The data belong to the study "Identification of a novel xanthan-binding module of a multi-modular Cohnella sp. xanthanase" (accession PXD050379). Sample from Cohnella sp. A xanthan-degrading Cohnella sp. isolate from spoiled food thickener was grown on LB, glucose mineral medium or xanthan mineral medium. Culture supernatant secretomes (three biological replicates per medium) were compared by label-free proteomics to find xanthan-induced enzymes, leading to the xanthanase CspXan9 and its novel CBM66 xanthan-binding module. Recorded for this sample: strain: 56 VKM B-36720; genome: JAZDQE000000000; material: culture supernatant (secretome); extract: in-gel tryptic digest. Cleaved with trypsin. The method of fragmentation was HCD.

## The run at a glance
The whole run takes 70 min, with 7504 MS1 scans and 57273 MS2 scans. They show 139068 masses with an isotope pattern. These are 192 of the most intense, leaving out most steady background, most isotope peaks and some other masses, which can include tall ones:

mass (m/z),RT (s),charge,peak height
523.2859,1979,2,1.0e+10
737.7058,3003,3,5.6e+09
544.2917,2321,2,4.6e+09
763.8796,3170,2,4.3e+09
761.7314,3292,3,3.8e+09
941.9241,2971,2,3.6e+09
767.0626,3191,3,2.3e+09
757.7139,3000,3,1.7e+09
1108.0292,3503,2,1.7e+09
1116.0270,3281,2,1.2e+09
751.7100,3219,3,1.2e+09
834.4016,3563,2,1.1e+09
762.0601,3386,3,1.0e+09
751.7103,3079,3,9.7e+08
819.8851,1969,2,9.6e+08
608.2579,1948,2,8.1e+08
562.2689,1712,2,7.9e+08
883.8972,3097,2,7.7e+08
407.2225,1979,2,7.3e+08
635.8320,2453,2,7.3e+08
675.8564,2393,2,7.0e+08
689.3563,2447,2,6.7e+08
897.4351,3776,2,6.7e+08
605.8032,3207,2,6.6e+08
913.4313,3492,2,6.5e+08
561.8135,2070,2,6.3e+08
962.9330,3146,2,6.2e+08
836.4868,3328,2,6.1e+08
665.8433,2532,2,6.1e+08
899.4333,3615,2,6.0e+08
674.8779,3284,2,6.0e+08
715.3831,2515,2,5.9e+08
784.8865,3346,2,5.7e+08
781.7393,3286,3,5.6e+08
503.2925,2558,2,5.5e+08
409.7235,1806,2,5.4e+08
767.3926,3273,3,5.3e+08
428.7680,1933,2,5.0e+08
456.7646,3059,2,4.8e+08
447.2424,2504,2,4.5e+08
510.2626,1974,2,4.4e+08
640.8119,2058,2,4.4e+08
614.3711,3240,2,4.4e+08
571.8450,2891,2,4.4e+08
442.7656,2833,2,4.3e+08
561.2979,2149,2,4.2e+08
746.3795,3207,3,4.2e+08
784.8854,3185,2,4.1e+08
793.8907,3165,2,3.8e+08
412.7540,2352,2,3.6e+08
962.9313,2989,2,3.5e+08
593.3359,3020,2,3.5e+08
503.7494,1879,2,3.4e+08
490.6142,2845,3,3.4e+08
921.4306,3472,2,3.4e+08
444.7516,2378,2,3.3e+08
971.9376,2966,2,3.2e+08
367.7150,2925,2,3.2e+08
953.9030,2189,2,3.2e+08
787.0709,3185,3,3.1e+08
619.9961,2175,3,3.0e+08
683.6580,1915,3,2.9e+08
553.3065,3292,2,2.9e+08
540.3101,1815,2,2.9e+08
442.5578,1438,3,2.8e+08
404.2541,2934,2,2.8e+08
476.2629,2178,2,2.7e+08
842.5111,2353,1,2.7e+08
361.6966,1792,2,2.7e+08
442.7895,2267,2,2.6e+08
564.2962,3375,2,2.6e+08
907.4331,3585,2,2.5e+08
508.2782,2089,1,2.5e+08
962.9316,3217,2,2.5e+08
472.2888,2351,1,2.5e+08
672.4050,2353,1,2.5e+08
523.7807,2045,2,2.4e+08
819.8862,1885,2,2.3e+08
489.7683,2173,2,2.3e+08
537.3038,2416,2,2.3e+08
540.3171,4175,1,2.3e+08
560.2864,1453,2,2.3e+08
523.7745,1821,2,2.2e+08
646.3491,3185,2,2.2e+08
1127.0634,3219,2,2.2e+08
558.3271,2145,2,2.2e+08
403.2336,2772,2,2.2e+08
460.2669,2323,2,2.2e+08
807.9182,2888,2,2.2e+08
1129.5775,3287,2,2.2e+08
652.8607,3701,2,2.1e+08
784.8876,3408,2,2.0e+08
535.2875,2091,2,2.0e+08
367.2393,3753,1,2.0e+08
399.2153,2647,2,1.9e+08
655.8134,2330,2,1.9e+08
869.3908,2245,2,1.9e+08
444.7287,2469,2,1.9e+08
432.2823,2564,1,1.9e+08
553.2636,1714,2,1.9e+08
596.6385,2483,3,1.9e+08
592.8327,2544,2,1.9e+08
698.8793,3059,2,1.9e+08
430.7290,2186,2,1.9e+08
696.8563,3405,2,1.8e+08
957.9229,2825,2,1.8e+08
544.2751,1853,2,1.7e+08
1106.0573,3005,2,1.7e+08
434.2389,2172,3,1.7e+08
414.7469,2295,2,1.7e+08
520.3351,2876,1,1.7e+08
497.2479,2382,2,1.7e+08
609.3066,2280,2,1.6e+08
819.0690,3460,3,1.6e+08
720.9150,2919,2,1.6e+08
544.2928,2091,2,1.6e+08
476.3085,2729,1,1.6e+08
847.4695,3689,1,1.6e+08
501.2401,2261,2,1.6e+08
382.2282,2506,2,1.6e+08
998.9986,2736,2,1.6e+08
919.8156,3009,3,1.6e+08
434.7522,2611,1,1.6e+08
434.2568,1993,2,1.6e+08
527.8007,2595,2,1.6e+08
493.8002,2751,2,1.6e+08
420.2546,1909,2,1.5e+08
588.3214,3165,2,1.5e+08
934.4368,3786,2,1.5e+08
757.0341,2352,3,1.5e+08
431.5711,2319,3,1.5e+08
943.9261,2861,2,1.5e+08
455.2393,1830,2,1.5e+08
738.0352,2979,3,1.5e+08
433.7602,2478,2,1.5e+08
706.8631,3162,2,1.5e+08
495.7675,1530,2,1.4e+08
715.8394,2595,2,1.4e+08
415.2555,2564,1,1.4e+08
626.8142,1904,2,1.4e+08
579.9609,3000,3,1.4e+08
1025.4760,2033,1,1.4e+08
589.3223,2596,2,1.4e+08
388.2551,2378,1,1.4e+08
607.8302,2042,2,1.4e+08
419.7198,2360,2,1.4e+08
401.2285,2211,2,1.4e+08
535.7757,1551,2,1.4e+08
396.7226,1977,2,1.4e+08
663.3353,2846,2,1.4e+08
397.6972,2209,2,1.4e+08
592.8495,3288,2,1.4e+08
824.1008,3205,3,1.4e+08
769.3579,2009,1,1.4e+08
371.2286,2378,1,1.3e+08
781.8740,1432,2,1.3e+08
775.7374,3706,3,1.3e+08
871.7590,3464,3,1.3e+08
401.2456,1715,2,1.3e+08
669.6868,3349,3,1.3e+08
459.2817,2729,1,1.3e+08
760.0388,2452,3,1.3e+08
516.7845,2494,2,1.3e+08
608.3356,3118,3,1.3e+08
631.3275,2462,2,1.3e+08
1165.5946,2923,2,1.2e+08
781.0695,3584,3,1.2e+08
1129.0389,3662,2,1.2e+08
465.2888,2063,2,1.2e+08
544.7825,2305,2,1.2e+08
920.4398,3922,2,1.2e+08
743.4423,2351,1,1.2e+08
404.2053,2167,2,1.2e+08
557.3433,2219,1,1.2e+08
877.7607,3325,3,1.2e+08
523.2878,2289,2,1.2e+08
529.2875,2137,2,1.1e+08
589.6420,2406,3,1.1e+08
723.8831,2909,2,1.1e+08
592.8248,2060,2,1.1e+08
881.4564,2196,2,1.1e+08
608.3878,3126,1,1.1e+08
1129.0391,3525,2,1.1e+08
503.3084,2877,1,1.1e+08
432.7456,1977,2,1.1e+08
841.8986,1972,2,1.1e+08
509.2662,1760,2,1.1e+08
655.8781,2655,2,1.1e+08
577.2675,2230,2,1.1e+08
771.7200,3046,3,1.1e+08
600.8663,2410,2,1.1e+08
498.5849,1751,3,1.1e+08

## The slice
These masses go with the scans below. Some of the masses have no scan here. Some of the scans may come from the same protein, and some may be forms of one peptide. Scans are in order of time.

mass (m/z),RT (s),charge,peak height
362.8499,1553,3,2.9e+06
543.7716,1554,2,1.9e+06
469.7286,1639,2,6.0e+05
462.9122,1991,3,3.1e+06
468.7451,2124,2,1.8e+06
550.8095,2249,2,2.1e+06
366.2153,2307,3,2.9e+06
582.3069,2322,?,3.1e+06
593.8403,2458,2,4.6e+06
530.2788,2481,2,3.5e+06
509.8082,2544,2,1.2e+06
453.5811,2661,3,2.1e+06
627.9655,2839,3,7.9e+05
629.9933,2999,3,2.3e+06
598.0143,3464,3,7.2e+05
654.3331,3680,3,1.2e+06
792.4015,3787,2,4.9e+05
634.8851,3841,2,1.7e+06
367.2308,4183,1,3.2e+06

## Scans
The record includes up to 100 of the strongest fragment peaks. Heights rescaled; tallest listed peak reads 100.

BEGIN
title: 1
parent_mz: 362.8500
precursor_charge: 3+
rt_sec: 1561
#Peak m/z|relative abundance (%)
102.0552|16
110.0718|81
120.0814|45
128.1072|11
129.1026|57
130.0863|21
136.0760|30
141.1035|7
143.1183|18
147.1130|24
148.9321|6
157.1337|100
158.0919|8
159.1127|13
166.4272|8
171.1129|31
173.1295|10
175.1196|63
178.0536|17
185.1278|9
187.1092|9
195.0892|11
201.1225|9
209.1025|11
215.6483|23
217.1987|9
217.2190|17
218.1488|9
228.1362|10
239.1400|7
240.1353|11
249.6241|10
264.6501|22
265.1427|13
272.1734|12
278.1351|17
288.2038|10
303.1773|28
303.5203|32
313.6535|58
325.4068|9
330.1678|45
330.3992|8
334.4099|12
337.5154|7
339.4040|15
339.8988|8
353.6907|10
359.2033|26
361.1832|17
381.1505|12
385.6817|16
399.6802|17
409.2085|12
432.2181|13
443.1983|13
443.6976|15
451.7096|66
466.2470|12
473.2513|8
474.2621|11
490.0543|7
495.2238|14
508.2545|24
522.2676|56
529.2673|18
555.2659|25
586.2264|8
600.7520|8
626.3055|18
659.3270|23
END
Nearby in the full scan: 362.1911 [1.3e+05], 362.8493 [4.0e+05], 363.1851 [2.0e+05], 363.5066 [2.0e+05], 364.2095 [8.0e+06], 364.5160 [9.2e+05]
Matched peaks:
y(1): 175.12
y(2): 272.17
y(3): 359.20
y(4): 522.27
y(5): 659.33
y(5)^2: 330.17
y(7)^2: 451.71
y(8)^2: 508.25
b(2): 185.13
y(1)-17: 158.09
y(6)-18^2: 385.68
y(7)-17^2: 443.20
b(7)-17^2: 399.68
a(2): 157.13
int. IN: 228.14
int. NEH: 381.15
immonium E: 102.06
immonium H: 110.07
immonium Y: 136.08
Likeliest peptide: AINEHYSPR [confident, 99%]

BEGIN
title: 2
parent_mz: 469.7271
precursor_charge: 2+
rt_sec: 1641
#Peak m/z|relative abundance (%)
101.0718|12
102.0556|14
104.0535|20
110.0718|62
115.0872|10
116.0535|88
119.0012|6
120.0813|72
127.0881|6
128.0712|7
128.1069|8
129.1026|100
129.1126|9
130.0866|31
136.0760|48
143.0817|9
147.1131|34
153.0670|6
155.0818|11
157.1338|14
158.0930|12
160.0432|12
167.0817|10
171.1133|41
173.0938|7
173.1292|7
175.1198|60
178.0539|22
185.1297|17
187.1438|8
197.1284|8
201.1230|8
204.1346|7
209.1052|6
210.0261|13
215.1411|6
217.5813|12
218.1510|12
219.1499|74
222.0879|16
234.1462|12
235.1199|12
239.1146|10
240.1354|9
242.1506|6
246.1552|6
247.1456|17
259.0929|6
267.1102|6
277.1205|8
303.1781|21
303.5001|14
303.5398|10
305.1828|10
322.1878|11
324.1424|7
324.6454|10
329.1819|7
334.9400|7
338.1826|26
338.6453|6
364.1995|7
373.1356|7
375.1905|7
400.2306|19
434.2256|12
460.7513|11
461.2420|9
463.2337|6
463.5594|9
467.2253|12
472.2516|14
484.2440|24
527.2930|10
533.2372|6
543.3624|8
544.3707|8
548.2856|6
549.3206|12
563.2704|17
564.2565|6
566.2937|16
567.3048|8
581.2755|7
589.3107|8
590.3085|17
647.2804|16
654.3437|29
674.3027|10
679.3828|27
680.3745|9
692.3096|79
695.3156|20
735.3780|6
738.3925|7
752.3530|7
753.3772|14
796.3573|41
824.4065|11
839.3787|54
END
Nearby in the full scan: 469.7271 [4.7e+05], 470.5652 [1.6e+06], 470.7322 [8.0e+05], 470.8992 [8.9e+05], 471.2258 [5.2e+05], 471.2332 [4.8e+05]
Matched peaks:
y(1): 147.11
y(2): 218.15
y(3): 305.18
y(4): 434.23
y(5): 563.27
y(6): 692.31
y(7): 839.38
b(2): 247.15
y(1)-18: 129.10
y(1)-17: 130.09
y(2)-17: 201.12
y(4)-17^2: 209.11
y(6)-18: 674.30
a(2): 219.15
immonium E: 102.06
immonium F: 120.08
Likeliest peptide: VFEEESAK [confident, 99%]

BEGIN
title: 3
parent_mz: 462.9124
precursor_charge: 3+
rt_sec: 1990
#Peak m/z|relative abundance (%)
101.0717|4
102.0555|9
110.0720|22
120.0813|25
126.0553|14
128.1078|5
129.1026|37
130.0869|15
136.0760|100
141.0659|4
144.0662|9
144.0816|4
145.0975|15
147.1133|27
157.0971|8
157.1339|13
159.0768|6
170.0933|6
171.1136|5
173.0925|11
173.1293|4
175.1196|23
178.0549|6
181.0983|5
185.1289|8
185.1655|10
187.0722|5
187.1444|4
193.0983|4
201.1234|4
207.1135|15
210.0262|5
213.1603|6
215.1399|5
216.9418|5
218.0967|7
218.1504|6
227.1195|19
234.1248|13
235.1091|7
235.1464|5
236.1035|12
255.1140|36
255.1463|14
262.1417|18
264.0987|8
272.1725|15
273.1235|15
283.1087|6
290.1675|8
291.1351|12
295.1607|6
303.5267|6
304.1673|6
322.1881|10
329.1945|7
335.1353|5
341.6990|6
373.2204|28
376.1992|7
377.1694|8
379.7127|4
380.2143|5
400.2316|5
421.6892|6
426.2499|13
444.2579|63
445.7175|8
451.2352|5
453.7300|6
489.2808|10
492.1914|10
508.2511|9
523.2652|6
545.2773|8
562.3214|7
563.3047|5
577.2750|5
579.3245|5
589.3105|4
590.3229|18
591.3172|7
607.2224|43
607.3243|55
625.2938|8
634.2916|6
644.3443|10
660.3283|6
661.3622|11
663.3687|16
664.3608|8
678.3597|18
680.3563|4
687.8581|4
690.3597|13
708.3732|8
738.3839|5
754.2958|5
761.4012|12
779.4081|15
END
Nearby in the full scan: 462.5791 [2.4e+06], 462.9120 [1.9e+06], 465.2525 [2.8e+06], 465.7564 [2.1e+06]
Matched peaks:
y(1): 175.12
y(2): 272.17
y(3): 373.22
y(4): 444.26
y(6): 678.36
b(2): 185.13
b(3): 322.19
b(4): 451.24
b(5): 508.25
b(6): 607.32
b(6)^2: 304.17
b(7): 708.37
b(8): 779.41
y(2)-17: 255.15
y(4)-18: 426.25
b(6)-18: 589.31
b(6)-18^2: 295.16
b(7)-18: 690.36
b(8)-18: 761.40
a(2): 157.13
a(6): 579.32
immonium E: 102.06
immonium H: 110.07
immonium Y: 136.08
Likeliest peptide: LAHEGVTAYATPR picked at isotope +1 [confident, 99%]

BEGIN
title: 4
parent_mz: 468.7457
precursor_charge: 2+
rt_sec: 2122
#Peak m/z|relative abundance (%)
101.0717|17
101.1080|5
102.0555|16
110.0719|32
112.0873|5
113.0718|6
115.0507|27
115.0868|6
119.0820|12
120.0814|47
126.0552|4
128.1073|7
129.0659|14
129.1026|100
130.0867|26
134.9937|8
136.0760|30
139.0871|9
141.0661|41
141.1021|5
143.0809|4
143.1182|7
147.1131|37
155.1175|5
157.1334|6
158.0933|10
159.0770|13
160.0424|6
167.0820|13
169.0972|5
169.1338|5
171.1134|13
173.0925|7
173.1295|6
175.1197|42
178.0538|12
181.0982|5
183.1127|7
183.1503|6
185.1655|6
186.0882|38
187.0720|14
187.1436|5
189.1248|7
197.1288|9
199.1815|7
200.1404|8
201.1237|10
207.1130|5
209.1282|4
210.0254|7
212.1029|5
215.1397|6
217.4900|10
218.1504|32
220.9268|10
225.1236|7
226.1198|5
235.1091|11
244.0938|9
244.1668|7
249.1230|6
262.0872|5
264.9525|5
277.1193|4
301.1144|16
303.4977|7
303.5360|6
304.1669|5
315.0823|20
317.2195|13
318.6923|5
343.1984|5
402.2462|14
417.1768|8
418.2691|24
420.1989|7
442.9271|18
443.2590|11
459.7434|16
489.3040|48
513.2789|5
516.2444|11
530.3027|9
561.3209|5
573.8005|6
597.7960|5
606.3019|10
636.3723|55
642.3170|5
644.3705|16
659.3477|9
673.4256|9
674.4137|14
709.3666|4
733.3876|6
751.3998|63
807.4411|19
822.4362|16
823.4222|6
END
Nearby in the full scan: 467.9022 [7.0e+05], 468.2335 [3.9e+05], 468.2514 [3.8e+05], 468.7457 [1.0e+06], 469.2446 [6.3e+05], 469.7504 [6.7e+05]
Matched peaks:
y(1): 147.11
y(2): 218.15
y(3): 317.22
y(4): 418.27
y(5): 489.30
y(6): 636.37
y(6)^2: 318.69
y(7): 751.40
y(8): 822.44
b(2): 115.05
b(3): 186.09
b(4): 301.11
y(1)-18: 129.10
y(1)-17: 130.09
y(2)-18: 200.14
y(2)-17: 201.12
y(7)-18: 733.39
a(3): 158.09
prec-18^2: 459.74
int. GAD: 244.09
int. ATVA: 343.20
immonium K: 101.11
immonium F: 120.08
Likeliest peptide: GGADFATVAK [confident, 99%]

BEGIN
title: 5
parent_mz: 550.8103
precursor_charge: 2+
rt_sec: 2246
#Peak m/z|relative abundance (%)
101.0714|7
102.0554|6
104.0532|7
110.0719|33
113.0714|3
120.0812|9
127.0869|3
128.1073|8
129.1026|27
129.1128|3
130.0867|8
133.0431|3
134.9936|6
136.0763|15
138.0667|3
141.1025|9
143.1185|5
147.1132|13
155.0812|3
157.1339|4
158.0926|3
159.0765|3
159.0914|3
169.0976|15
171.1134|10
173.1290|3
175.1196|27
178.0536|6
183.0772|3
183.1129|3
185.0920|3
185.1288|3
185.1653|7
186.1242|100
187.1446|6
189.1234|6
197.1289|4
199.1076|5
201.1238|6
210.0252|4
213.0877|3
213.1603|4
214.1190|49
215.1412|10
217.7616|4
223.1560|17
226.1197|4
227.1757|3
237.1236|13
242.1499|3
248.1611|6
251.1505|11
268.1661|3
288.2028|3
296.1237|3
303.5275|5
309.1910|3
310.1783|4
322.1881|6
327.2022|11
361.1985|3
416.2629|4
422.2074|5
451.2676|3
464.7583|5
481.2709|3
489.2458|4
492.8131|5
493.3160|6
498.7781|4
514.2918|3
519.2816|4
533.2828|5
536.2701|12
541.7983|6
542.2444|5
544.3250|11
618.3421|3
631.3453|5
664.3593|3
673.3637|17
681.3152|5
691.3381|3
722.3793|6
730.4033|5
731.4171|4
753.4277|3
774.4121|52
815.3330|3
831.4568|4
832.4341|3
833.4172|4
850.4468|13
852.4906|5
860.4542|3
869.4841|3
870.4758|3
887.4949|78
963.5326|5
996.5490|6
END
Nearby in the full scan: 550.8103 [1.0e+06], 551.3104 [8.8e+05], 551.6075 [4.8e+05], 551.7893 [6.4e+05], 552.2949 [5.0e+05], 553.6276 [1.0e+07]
Matched peaks:
y(1): 175.12
y(2): 288.20
y(3): 416.26
y(4): 544.33
y(5): 673.36
y(6): 774.41
y(7): 887.49
b(2): 214.12
b(3): 327.20
y(1)-17: 158.09
y(7)-18: 869.48
y(7)-17: 870.48
b(3)-18: 309.19
b(3)-17: 310.18
a(2): 186.12
prec-18^2: 541.80
int. VL-28: 185.17
int. LT-28: 187.14
int. LT-18: 197.13
int. VL: 213.16
int. LT: 215.14
int. QI: 242.15
immonium Q: 101.07
immonium E: 102.06
immonium R: 129.11
Likeliest peptide: NVLTEQQIR [confident, 99%]

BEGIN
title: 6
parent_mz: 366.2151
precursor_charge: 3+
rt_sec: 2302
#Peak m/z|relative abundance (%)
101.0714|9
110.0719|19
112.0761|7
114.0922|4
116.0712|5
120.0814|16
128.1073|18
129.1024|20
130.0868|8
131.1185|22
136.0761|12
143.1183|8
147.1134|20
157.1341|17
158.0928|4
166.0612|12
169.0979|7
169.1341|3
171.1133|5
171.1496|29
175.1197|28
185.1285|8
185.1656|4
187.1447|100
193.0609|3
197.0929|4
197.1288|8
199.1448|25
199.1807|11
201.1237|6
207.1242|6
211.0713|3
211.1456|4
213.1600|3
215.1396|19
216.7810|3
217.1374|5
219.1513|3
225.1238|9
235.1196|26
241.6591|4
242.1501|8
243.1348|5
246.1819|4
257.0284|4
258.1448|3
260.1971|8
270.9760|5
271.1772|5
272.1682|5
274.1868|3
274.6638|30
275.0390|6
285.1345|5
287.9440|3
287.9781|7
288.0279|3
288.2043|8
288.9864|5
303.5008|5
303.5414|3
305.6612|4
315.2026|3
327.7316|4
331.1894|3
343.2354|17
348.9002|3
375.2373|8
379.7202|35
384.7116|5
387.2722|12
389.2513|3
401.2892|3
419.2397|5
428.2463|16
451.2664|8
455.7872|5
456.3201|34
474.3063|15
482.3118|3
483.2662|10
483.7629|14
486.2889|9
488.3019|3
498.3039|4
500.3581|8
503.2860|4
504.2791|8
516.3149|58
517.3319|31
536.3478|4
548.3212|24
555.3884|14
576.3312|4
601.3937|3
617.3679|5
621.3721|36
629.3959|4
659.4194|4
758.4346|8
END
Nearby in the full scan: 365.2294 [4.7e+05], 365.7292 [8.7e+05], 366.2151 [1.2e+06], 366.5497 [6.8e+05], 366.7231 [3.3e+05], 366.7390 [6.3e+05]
Matched peaks:
y(1): 175.12
y(2): 274.19
y(3): 375.24
y(4): 474.31
y(5): 621.37
y(6): 758.43
y(6)^2: 379.72
y(7)^2: 428.25
b(2): 242.15
y(1)-17: 158.09
y(7)-18^2: 419.24
y(8)-18^2: 483.27
y(8)-17^2: 483.76
b(2)-17: 225.12
immonium Q: 101.07
immonium H: 110.07
immonium F: 120.08
Likeliest peptide: LQPHFVTVR [confident, 99%]

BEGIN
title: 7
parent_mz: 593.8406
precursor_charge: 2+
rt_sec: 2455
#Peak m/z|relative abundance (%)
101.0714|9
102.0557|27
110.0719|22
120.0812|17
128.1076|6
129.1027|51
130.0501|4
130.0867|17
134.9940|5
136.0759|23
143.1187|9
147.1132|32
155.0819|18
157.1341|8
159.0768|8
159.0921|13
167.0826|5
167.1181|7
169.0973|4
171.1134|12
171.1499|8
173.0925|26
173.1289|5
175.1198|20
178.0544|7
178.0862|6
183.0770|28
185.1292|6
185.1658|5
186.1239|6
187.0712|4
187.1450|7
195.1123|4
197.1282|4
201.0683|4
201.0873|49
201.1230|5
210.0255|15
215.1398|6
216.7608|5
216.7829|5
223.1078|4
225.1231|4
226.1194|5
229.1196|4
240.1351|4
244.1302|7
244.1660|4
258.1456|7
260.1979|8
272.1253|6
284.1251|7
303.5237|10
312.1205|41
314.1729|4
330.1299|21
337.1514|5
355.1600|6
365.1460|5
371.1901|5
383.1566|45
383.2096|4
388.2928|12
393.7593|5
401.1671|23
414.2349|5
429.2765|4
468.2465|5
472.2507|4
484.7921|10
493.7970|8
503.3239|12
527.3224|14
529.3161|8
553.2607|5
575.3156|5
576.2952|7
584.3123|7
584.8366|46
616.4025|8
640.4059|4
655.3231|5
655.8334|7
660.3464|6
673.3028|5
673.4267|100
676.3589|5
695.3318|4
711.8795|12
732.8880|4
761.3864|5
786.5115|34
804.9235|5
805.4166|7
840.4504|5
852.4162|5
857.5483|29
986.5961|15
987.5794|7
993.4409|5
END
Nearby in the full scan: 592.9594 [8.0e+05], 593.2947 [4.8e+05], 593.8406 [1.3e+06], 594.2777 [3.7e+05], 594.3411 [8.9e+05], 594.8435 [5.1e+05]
Matched peaks:
y(1): 147.11
y(2): 260.20
y(4): 503.32
y(5): 616.40
y(7): 786.51
y(7)^2: 393.76
y(9): 986.60
y(9)^2: 493.80
b(2): 201.09
b(3): 272.13
b(4): 401.17
y(1)-18: 129.10
y(1)-17: 130.09
y(9)-18^2: 484.79
b(2)-18: 183.08
b(4)-18: 383.16
b(6)-18: 553.26
a(2): 173.09
a(3): 244.13
prec-18^2: 584.84
int. EAE-18: 312.12
int. EAE: 330.13
immonium E: 102.06
Likeliest peptide: AEAEAVLKDLK [leaning, 75%]

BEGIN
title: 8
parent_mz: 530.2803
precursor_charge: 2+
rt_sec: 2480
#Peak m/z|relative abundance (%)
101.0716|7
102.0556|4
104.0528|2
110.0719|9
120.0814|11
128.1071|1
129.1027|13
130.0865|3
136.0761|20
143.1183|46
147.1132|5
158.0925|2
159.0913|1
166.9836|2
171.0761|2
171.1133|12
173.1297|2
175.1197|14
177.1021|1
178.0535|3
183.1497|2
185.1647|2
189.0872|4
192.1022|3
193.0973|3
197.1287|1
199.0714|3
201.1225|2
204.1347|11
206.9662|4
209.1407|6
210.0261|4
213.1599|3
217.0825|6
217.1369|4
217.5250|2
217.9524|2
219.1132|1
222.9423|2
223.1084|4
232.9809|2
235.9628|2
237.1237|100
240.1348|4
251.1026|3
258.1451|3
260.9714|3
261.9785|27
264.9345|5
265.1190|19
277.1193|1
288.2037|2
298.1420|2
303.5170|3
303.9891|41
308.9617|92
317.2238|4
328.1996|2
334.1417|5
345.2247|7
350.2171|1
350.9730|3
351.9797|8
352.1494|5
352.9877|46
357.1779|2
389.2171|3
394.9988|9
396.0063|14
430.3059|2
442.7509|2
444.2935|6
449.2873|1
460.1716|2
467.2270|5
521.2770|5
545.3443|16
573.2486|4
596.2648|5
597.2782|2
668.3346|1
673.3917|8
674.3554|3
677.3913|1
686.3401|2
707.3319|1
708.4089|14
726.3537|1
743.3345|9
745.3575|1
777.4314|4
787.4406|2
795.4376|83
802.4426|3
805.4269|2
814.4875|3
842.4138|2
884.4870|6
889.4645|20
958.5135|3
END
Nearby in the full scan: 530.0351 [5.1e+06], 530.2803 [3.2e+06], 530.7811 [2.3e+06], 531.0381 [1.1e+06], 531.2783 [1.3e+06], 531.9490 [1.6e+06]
Matched peaks:
y(1): 175.12
y(2): 288.20
y(3): 345.22
y(4): 444.29
y(5): 545.34
y(6): 708.41
y(7): 795.44
b(2): 265.12
b(3): 352.15
y(1)-17: 158.09
y(3)-17: 328.20
y(7)-18: 777.43
y(7)-18^2: 389.22
b(3)-18: 334.14
a(2): 237.12
prec-18^2: 521.28
int. TVG-18: 240.13
int. TVG: 258.15
immonium Y: 136.08
Likeliest peptide: TYSYTVGIR [confident, 99%]

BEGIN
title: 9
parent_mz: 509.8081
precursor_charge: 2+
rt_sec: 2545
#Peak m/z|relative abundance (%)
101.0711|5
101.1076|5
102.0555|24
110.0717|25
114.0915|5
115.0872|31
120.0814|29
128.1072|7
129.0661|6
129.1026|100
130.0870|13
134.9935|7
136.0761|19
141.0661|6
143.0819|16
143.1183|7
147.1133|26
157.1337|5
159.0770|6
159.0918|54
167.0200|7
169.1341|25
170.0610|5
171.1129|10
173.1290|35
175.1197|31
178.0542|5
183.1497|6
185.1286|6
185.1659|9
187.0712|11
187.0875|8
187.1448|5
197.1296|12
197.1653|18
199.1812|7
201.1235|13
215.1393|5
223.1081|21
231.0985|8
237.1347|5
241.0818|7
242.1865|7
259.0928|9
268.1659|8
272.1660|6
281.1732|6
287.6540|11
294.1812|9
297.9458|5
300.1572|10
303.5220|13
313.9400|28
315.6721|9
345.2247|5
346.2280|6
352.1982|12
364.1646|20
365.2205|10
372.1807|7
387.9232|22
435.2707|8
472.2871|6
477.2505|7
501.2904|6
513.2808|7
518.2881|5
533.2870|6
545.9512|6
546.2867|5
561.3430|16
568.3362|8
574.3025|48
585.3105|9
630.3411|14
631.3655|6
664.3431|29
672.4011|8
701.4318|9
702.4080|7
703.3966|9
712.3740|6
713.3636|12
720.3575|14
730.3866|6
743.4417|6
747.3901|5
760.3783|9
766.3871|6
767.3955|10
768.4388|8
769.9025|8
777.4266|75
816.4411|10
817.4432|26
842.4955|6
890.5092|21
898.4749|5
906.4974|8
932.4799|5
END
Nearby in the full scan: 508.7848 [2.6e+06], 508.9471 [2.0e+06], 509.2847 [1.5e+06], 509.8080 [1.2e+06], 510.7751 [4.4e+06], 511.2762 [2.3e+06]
Matched peaks:
y(1): 175.12
y(3): 435.27
y(6): 664.34
y(7): 777.43
y(8): 890.51
b(2): 242.19
a(1): 101.11
prec-17^2: 501.29
immonium F: 120.08
Likeliest peptide: KIIGGDFIR [leaning, 75%]
Likely co-fragmented peptide: FRPIESPAPGVMAR/3 at m/z 509.94, with y(5) 533.29, y(6) 630.34, b(6) 730.39, b(8) 898.47

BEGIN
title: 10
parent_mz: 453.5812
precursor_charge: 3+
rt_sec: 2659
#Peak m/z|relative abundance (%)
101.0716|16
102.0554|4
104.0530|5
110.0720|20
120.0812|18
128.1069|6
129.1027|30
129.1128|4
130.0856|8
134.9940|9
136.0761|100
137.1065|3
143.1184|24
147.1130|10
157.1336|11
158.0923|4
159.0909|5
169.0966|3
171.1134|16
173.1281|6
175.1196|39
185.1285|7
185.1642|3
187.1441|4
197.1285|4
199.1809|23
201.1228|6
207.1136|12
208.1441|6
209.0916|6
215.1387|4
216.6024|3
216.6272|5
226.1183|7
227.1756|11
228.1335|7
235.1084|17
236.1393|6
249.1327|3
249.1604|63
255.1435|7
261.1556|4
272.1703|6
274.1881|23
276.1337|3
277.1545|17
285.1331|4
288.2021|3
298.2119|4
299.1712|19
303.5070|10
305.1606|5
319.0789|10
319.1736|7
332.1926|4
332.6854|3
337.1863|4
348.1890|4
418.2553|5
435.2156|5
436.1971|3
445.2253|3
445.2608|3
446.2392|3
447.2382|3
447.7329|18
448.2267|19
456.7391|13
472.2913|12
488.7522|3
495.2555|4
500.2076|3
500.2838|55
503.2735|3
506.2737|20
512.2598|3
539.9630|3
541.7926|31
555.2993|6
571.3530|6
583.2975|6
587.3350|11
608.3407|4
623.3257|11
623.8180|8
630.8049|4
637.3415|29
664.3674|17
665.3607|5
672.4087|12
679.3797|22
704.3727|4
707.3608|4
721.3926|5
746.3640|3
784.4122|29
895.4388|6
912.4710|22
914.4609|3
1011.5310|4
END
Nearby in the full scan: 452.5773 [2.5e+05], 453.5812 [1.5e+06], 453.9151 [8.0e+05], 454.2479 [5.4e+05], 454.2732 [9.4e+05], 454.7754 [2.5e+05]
Matched peaks:
y(1): 175.12
y(2): 274.19
y(4): 500.28
y(5): 637.34
y(5)^2: 319.17
y(6): 784.41
y(7): 912.47
y(7)^2: 456.74
y(8): 1011.53
y(8)^2: 506.27
y(9)^2: 541.79
y(10)^2: 623.33
b(2): 277.15
b(3): 348.19
y(1)-17: 158.09
y(7)-17: 895.44
y(7)-18^2: 447.73
y(7)-17^2: 448.23
b(6)-18: 704.37
a(2): 249.16
int. AV-28: 143.12
int. AV: 171.11
int. YA-28: 207.11
int. VQ: 228.13
int. YA: 235.11
int. QF: 276.13
int. FH: 285.13
int. AVQ: 299.17
int. AVQF: 446.24
int. VQFH: 512.26
immonium Q: 101.07
immonium E: 102.06
immonium H: 110.07
immonium F: 120.08
immonium R: 129.11
immonium Y: 136.08
Likeliest peptide: LYAVQFHPEVR [confident, 99%]

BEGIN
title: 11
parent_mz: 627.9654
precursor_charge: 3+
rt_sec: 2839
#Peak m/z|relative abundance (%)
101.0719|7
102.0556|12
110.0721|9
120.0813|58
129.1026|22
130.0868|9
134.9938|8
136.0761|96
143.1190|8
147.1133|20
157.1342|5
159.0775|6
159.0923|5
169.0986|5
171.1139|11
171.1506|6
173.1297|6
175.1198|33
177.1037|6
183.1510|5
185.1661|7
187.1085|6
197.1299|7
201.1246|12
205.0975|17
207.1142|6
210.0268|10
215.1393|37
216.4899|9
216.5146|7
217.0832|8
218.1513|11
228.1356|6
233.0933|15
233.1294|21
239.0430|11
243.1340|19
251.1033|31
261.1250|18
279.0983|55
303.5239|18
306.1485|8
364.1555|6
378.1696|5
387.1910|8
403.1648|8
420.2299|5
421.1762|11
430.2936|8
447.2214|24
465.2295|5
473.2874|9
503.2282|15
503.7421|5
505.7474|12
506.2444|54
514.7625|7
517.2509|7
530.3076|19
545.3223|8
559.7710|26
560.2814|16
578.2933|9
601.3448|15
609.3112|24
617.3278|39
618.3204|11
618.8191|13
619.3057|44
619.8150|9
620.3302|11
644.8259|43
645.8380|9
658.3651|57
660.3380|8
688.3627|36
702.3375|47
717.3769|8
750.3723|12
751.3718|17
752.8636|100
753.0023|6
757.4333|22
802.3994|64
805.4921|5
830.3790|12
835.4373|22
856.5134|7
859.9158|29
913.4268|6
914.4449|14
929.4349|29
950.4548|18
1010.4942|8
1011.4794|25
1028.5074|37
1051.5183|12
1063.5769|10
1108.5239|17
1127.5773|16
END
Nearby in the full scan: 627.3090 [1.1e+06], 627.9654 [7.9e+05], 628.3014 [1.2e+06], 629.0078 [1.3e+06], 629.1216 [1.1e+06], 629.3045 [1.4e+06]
Matched peaks:
y(1): 175.12
y(3): 430.29
y(4): 545.32
y(5): 660.34
y(9)^2: 503.23
y(10)^2: 559.77
y(11)^2: 609.31
y(12)^2: 644.83
y(13)^2: 702.34
y(14)^2: 752.86
y(15)^2: 802.40
y(16)^2: 859.92
b(2): 279.10
b(3): 378.17
a(2): 251.10
int. VTDA: 387.19
immonium Y: 136.08
Likeliest peptide: YDVTDAVLGAGC[+57.0215]DDVRR [confident, 99%]

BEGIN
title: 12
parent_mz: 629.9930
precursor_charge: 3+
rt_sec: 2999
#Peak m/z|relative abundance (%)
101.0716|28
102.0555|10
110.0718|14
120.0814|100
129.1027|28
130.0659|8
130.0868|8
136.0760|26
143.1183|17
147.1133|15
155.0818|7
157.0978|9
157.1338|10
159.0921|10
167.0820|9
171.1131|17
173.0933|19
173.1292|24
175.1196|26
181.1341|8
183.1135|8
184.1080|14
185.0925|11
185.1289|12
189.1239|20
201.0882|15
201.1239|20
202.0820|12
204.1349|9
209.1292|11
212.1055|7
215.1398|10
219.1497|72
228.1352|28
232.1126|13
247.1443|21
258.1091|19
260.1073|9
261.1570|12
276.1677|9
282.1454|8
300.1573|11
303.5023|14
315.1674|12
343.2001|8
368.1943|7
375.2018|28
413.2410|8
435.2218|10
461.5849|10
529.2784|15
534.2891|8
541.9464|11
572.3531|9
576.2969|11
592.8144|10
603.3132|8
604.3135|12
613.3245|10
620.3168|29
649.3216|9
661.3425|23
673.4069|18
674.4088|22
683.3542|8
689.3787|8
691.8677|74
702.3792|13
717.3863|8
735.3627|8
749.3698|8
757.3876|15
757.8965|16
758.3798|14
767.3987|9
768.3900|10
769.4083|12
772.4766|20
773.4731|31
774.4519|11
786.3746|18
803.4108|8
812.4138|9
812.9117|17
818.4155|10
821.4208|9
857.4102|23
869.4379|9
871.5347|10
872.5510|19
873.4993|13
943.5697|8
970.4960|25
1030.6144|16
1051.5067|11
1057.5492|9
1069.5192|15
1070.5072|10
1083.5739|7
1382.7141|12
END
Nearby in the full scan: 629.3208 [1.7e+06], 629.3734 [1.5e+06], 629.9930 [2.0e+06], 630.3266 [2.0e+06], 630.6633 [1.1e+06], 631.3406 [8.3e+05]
Matched peaks:
y(1): 147.11
y(2): 204.13
y(3): 261.16
y(6): 534.29
y(7): 649.32
y(8): 786.37
y(9): 857.41
y(10): 970.50
y(11): 1083.57
y(12)^2: 592.81
y(14): 1382.71
y(14)^2: 691.87
y(15)^2: 757.39
y(16)^2: 821.42
b(2): 247.14
b(3): 375.20
y(1)-18: 129.10
y(1)-17: 130.09
y(4)-17: 343.20
y(14)-17^2: 683.35
y(16)-18^2: 812.41
y(16)-17^2: 812.91
a(2): 219.15
int. PTT-18: 282.15
int. PTT: 300.16
int. PTTI: 413.24
immonium Q: 101.07
immonium H: 110.07
immonium F: 120.08
Likeliest peptide: FVQMPTTILAHDSSVGGK [confident, 99%]

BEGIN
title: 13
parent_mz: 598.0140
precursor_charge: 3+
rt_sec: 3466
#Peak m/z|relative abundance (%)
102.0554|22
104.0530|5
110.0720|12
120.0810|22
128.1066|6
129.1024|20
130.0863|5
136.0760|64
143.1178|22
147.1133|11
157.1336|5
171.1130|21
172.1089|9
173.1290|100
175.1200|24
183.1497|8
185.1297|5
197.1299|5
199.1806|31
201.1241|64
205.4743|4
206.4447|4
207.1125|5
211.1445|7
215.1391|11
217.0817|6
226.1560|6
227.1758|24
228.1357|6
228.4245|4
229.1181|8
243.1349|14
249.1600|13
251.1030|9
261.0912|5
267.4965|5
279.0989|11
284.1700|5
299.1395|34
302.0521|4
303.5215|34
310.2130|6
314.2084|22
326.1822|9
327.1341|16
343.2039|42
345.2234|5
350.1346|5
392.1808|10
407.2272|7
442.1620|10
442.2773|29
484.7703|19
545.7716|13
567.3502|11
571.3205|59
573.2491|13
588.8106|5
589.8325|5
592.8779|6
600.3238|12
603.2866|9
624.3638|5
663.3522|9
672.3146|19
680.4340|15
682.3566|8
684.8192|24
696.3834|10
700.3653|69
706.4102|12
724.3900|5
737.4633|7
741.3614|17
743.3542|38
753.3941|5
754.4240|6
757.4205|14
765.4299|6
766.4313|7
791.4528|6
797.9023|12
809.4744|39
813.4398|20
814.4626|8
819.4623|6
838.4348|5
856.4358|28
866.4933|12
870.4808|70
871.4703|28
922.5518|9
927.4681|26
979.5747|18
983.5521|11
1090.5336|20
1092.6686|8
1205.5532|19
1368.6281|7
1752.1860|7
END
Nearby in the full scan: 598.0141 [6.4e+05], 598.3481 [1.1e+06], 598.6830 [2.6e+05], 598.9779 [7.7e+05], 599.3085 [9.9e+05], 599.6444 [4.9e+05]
Matched peaks:
y(1): 175.12
y(3): 343.20
y(3)^2: 172.11
y(4): 442.28
y(5): 571.32
y(6): 700.37
y(7): 813.44
y(7)^2: 407.23
y(8): 870.48
y(9): 983.55
b(2): 226.16
b(5): 567.35
b(6): 680.43
b(7): 809.47
b(8): 922.55
b(9): 979.57
b(10): 1092.67
y(3)-17: 326.18
y(6)-18: 682.36
b(7)-18: 791.45
b(14)-17^2: 765.43
immonium E: 102.06
Likeliest peptide: PKDLLLEIGLEEVPAR [confident, 99%]
Likely co-fragmented peptide: SLLLYDYALAVC[+57.0215]EHK/3 at m/z 598.98, with y(1) 147.11, b(2) 201.12, y(2) 284.17, b(3) 314.21, y(4) 573.25, y(5) 672.31, y(6) 743.35, y(7) 856.44, y(8) 927.47, y(9) 1090.53, y(11) 1368.63

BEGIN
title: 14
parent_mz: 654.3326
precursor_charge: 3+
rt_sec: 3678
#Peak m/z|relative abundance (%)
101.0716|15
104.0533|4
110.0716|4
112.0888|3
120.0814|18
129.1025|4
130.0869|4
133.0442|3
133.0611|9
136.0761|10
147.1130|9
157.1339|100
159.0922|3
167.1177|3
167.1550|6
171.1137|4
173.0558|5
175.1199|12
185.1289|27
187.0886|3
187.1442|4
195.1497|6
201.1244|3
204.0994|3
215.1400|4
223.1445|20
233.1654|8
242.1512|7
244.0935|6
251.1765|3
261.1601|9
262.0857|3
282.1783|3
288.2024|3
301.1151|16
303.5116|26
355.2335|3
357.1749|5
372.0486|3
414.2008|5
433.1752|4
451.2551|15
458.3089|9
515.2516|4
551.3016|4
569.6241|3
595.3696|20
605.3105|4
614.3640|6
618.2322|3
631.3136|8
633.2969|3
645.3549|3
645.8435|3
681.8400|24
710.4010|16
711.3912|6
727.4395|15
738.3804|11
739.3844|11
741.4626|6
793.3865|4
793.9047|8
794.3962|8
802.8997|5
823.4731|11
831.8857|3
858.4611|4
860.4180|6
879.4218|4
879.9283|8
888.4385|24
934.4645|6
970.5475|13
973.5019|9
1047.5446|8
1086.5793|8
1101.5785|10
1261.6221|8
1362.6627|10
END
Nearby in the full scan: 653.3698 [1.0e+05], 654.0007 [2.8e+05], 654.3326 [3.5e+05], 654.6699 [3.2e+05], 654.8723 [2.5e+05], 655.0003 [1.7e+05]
Matched peaks:
y(1): 175.12
y(2): 288.20
y(4): 458.31
y(5): 595.37
y(6): 710.40
y(7): 823.47
y(8): 970.55
y(9): 1101.58
y(9)^2: 551.30
y(10): 1261.62
y(10)^2: 631.31
y(11): 1362.66
y(11)^2: 681.84
y(12)^2: 738.38
y(15)^2: 888.44
b(2): 185.13
b(3): 242.15
b(4): 357.17
y(13)-17^2: 793.90
y(15)-18^2: 879.42
y(15)-17^2: 879.93
b(2)-18: 167.12
a(2): 157.13
int. IG: 171.11
int. GD: 173.06
int. LT-28: 187.14
int. LT: 215.14
int. FI-28: 233.17
int. DQ: 244.09
int. FI: 261.16
int. TC[+57.0215]: 262.09
int. GDQ: 301.12
int. IGDQ: 414.20
immonium Q: 101.07
immonium M: 104.05
immonium H: 110.07
immonium F: 120.08
immonium C(cam): 133.04
Likeliest peptide: AIGDQLTC[+57.0215]MFIDHGLLR picked at isotope +1 [fairly confident, 90%] / AIGDQ[+0.9840]LTC[+57.0215]MFIDHGLLR [doubtful, 5%]
The 1 Da shift has two readings: isotope or deamidation.

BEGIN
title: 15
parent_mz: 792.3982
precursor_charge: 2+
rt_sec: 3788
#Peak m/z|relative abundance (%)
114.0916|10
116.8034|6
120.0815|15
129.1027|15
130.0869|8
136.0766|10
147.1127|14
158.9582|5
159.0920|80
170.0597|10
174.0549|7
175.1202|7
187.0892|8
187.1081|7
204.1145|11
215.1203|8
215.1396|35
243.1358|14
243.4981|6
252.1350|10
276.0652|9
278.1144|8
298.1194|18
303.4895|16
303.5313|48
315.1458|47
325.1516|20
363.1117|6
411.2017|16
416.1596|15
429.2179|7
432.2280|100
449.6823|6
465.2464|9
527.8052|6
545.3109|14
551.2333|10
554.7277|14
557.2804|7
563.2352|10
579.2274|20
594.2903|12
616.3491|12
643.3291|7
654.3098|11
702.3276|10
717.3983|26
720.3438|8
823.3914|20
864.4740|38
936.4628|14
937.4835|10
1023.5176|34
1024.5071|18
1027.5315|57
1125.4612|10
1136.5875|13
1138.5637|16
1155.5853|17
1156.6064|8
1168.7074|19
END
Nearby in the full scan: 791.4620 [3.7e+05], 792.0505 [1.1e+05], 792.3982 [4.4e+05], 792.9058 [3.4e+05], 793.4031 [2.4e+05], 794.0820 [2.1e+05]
Matched peaks:
y(1): 147.11
y(4): 432.23
y(5): 545.31
y(6): 616.35
y(7): 717.40
y(8): 864.47
y(9): 1027.53
y(10): 1155.59
b(2): 243.14
b(3): 429.22
b(4): 557.28
b(5): 720.34
y(1)-18: 129.10
y(1)-17: 130.09
y(10)-17: 1138.56
b(3)-18: 411.20
b(5)-18: 702.33
a(2): 215.14
int. WQ: 315.15
immonium F: 120.08
immonium Y: 136.08
immonium W: 159.09
Likeliest peptide: EIWQYFTALPGMK [fairly confident, 90%]

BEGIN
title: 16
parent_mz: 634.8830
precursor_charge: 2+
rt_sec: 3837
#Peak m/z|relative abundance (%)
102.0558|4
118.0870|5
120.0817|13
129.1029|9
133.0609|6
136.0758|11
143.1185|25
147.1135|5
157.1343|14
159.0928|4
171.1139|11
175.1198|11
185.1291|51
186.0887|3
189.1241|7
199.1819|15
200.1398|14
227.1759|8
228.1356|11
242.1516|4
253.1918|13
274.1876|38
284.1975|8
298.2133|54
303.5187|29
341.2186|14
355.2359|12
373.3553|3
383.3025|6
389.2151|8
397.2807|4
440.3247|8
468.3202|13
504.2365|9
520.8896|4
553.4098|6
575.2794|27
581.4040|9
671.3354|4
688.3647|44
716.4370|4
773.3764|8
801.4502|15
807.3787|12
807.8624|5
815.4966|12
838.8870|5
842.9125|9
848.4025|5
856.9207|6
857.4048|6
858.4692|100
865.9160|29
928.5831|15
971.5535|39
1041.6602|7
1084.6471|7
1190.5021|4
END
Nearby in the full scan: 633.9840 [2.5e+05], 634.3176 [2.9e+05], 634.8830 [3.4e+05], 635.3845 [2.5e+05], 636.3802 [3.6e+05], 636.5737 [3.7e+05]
Matched peaks:
y(1): 175.12
y(2): 274.19
y(3): 389.22
y(5): 575.28
y(6): 688.36
y(7): 801.45
y(8): 858.47
y(9): 971.55
y(10): 1084.65
b(2): 185.13
b(3): 298.21
b(5): 468.32
b(6): 581.40
y(6)-17: 671.34
a(2): 157.13
a(5): 440.32
a(6): 553.41
int. LG-28: 143.12
int. LG: 171.11
int. LL-28: 199.18
int. LL: 227.18
int. LLG: 284.20
int. ALLG: 355.24
int. LLGL: 397.28
Likeliest peptide: LALLGLIADDVR [confident, 99%]

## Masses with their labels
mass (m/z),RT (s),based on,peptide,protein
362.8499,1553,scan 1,AINEHYSPR,glyS
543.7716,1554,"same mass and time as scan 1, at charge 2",AINEHYSPR,glyS
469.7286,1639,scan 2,VFEEESAK,guaA
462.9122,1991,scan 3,LAHEGVTAYATPR picked at isotope +1,glyS
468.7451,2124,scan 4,GGADFATVAK,peptidylprolyl isomerase (A0ABT6TEX0)
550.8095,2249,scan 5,NVLTEQQIR,glyS
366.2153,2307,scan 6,LQPHFVTVR,glyS
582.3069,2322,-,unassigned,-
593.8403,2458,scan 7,AEAEAVLKDLK (uncertain),"peptidylprolyl isomerase (A0ABT6TEX0), if the peptide is right"
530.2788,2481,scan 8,TYSYTVGIR,guaA
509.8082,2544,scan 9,KIIGGDFIR (uncertain),"guaA, if the peptide is right"
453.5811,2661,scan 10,LYAVQFHPEVR,guaA
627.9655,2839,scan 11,YDVTDAVLGAGC[+57.0215]DDVRR,glyS
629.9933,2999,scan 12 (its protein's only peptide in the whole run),FVQMPTTILAHDSSVGGK,aroB (rests on one peptide)
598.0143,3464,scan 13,PKDLLLEIGLEEVPAR,glyS
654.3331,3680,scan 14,AIGDQLTC[+57.0215]MFIDHGLLR picked at isotope +1,guaA
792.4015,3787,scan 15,EIWQYFTALPGMK,guaA
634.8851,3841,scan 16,LALLGLIADDVR,glyS
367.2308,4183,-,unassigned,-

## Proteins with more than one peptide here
- Scans 1, 3, 5, 6, 11, 13 and 16: 7 peptides of Glycine--tRNA ligase beta subunit (glyS, A0ABT6TID9, Cohnella hashimotonis). These scans cover residues 2-17, 39-51, 294-302, 429-437, 538-563 and 674-685 of its 695 residues.
- Scans 2, 8, 10, 14 and 15: 5 peptides of GMP synthase [glutamine-hydrolyzing] (guaA, A0ABT6TQW2, Cohnella hashimotonis). These scans cover residues 162-172, 237-253, 305-312, 427-439 and 449-457 of its 509 residues. Scan 9 may belong here too.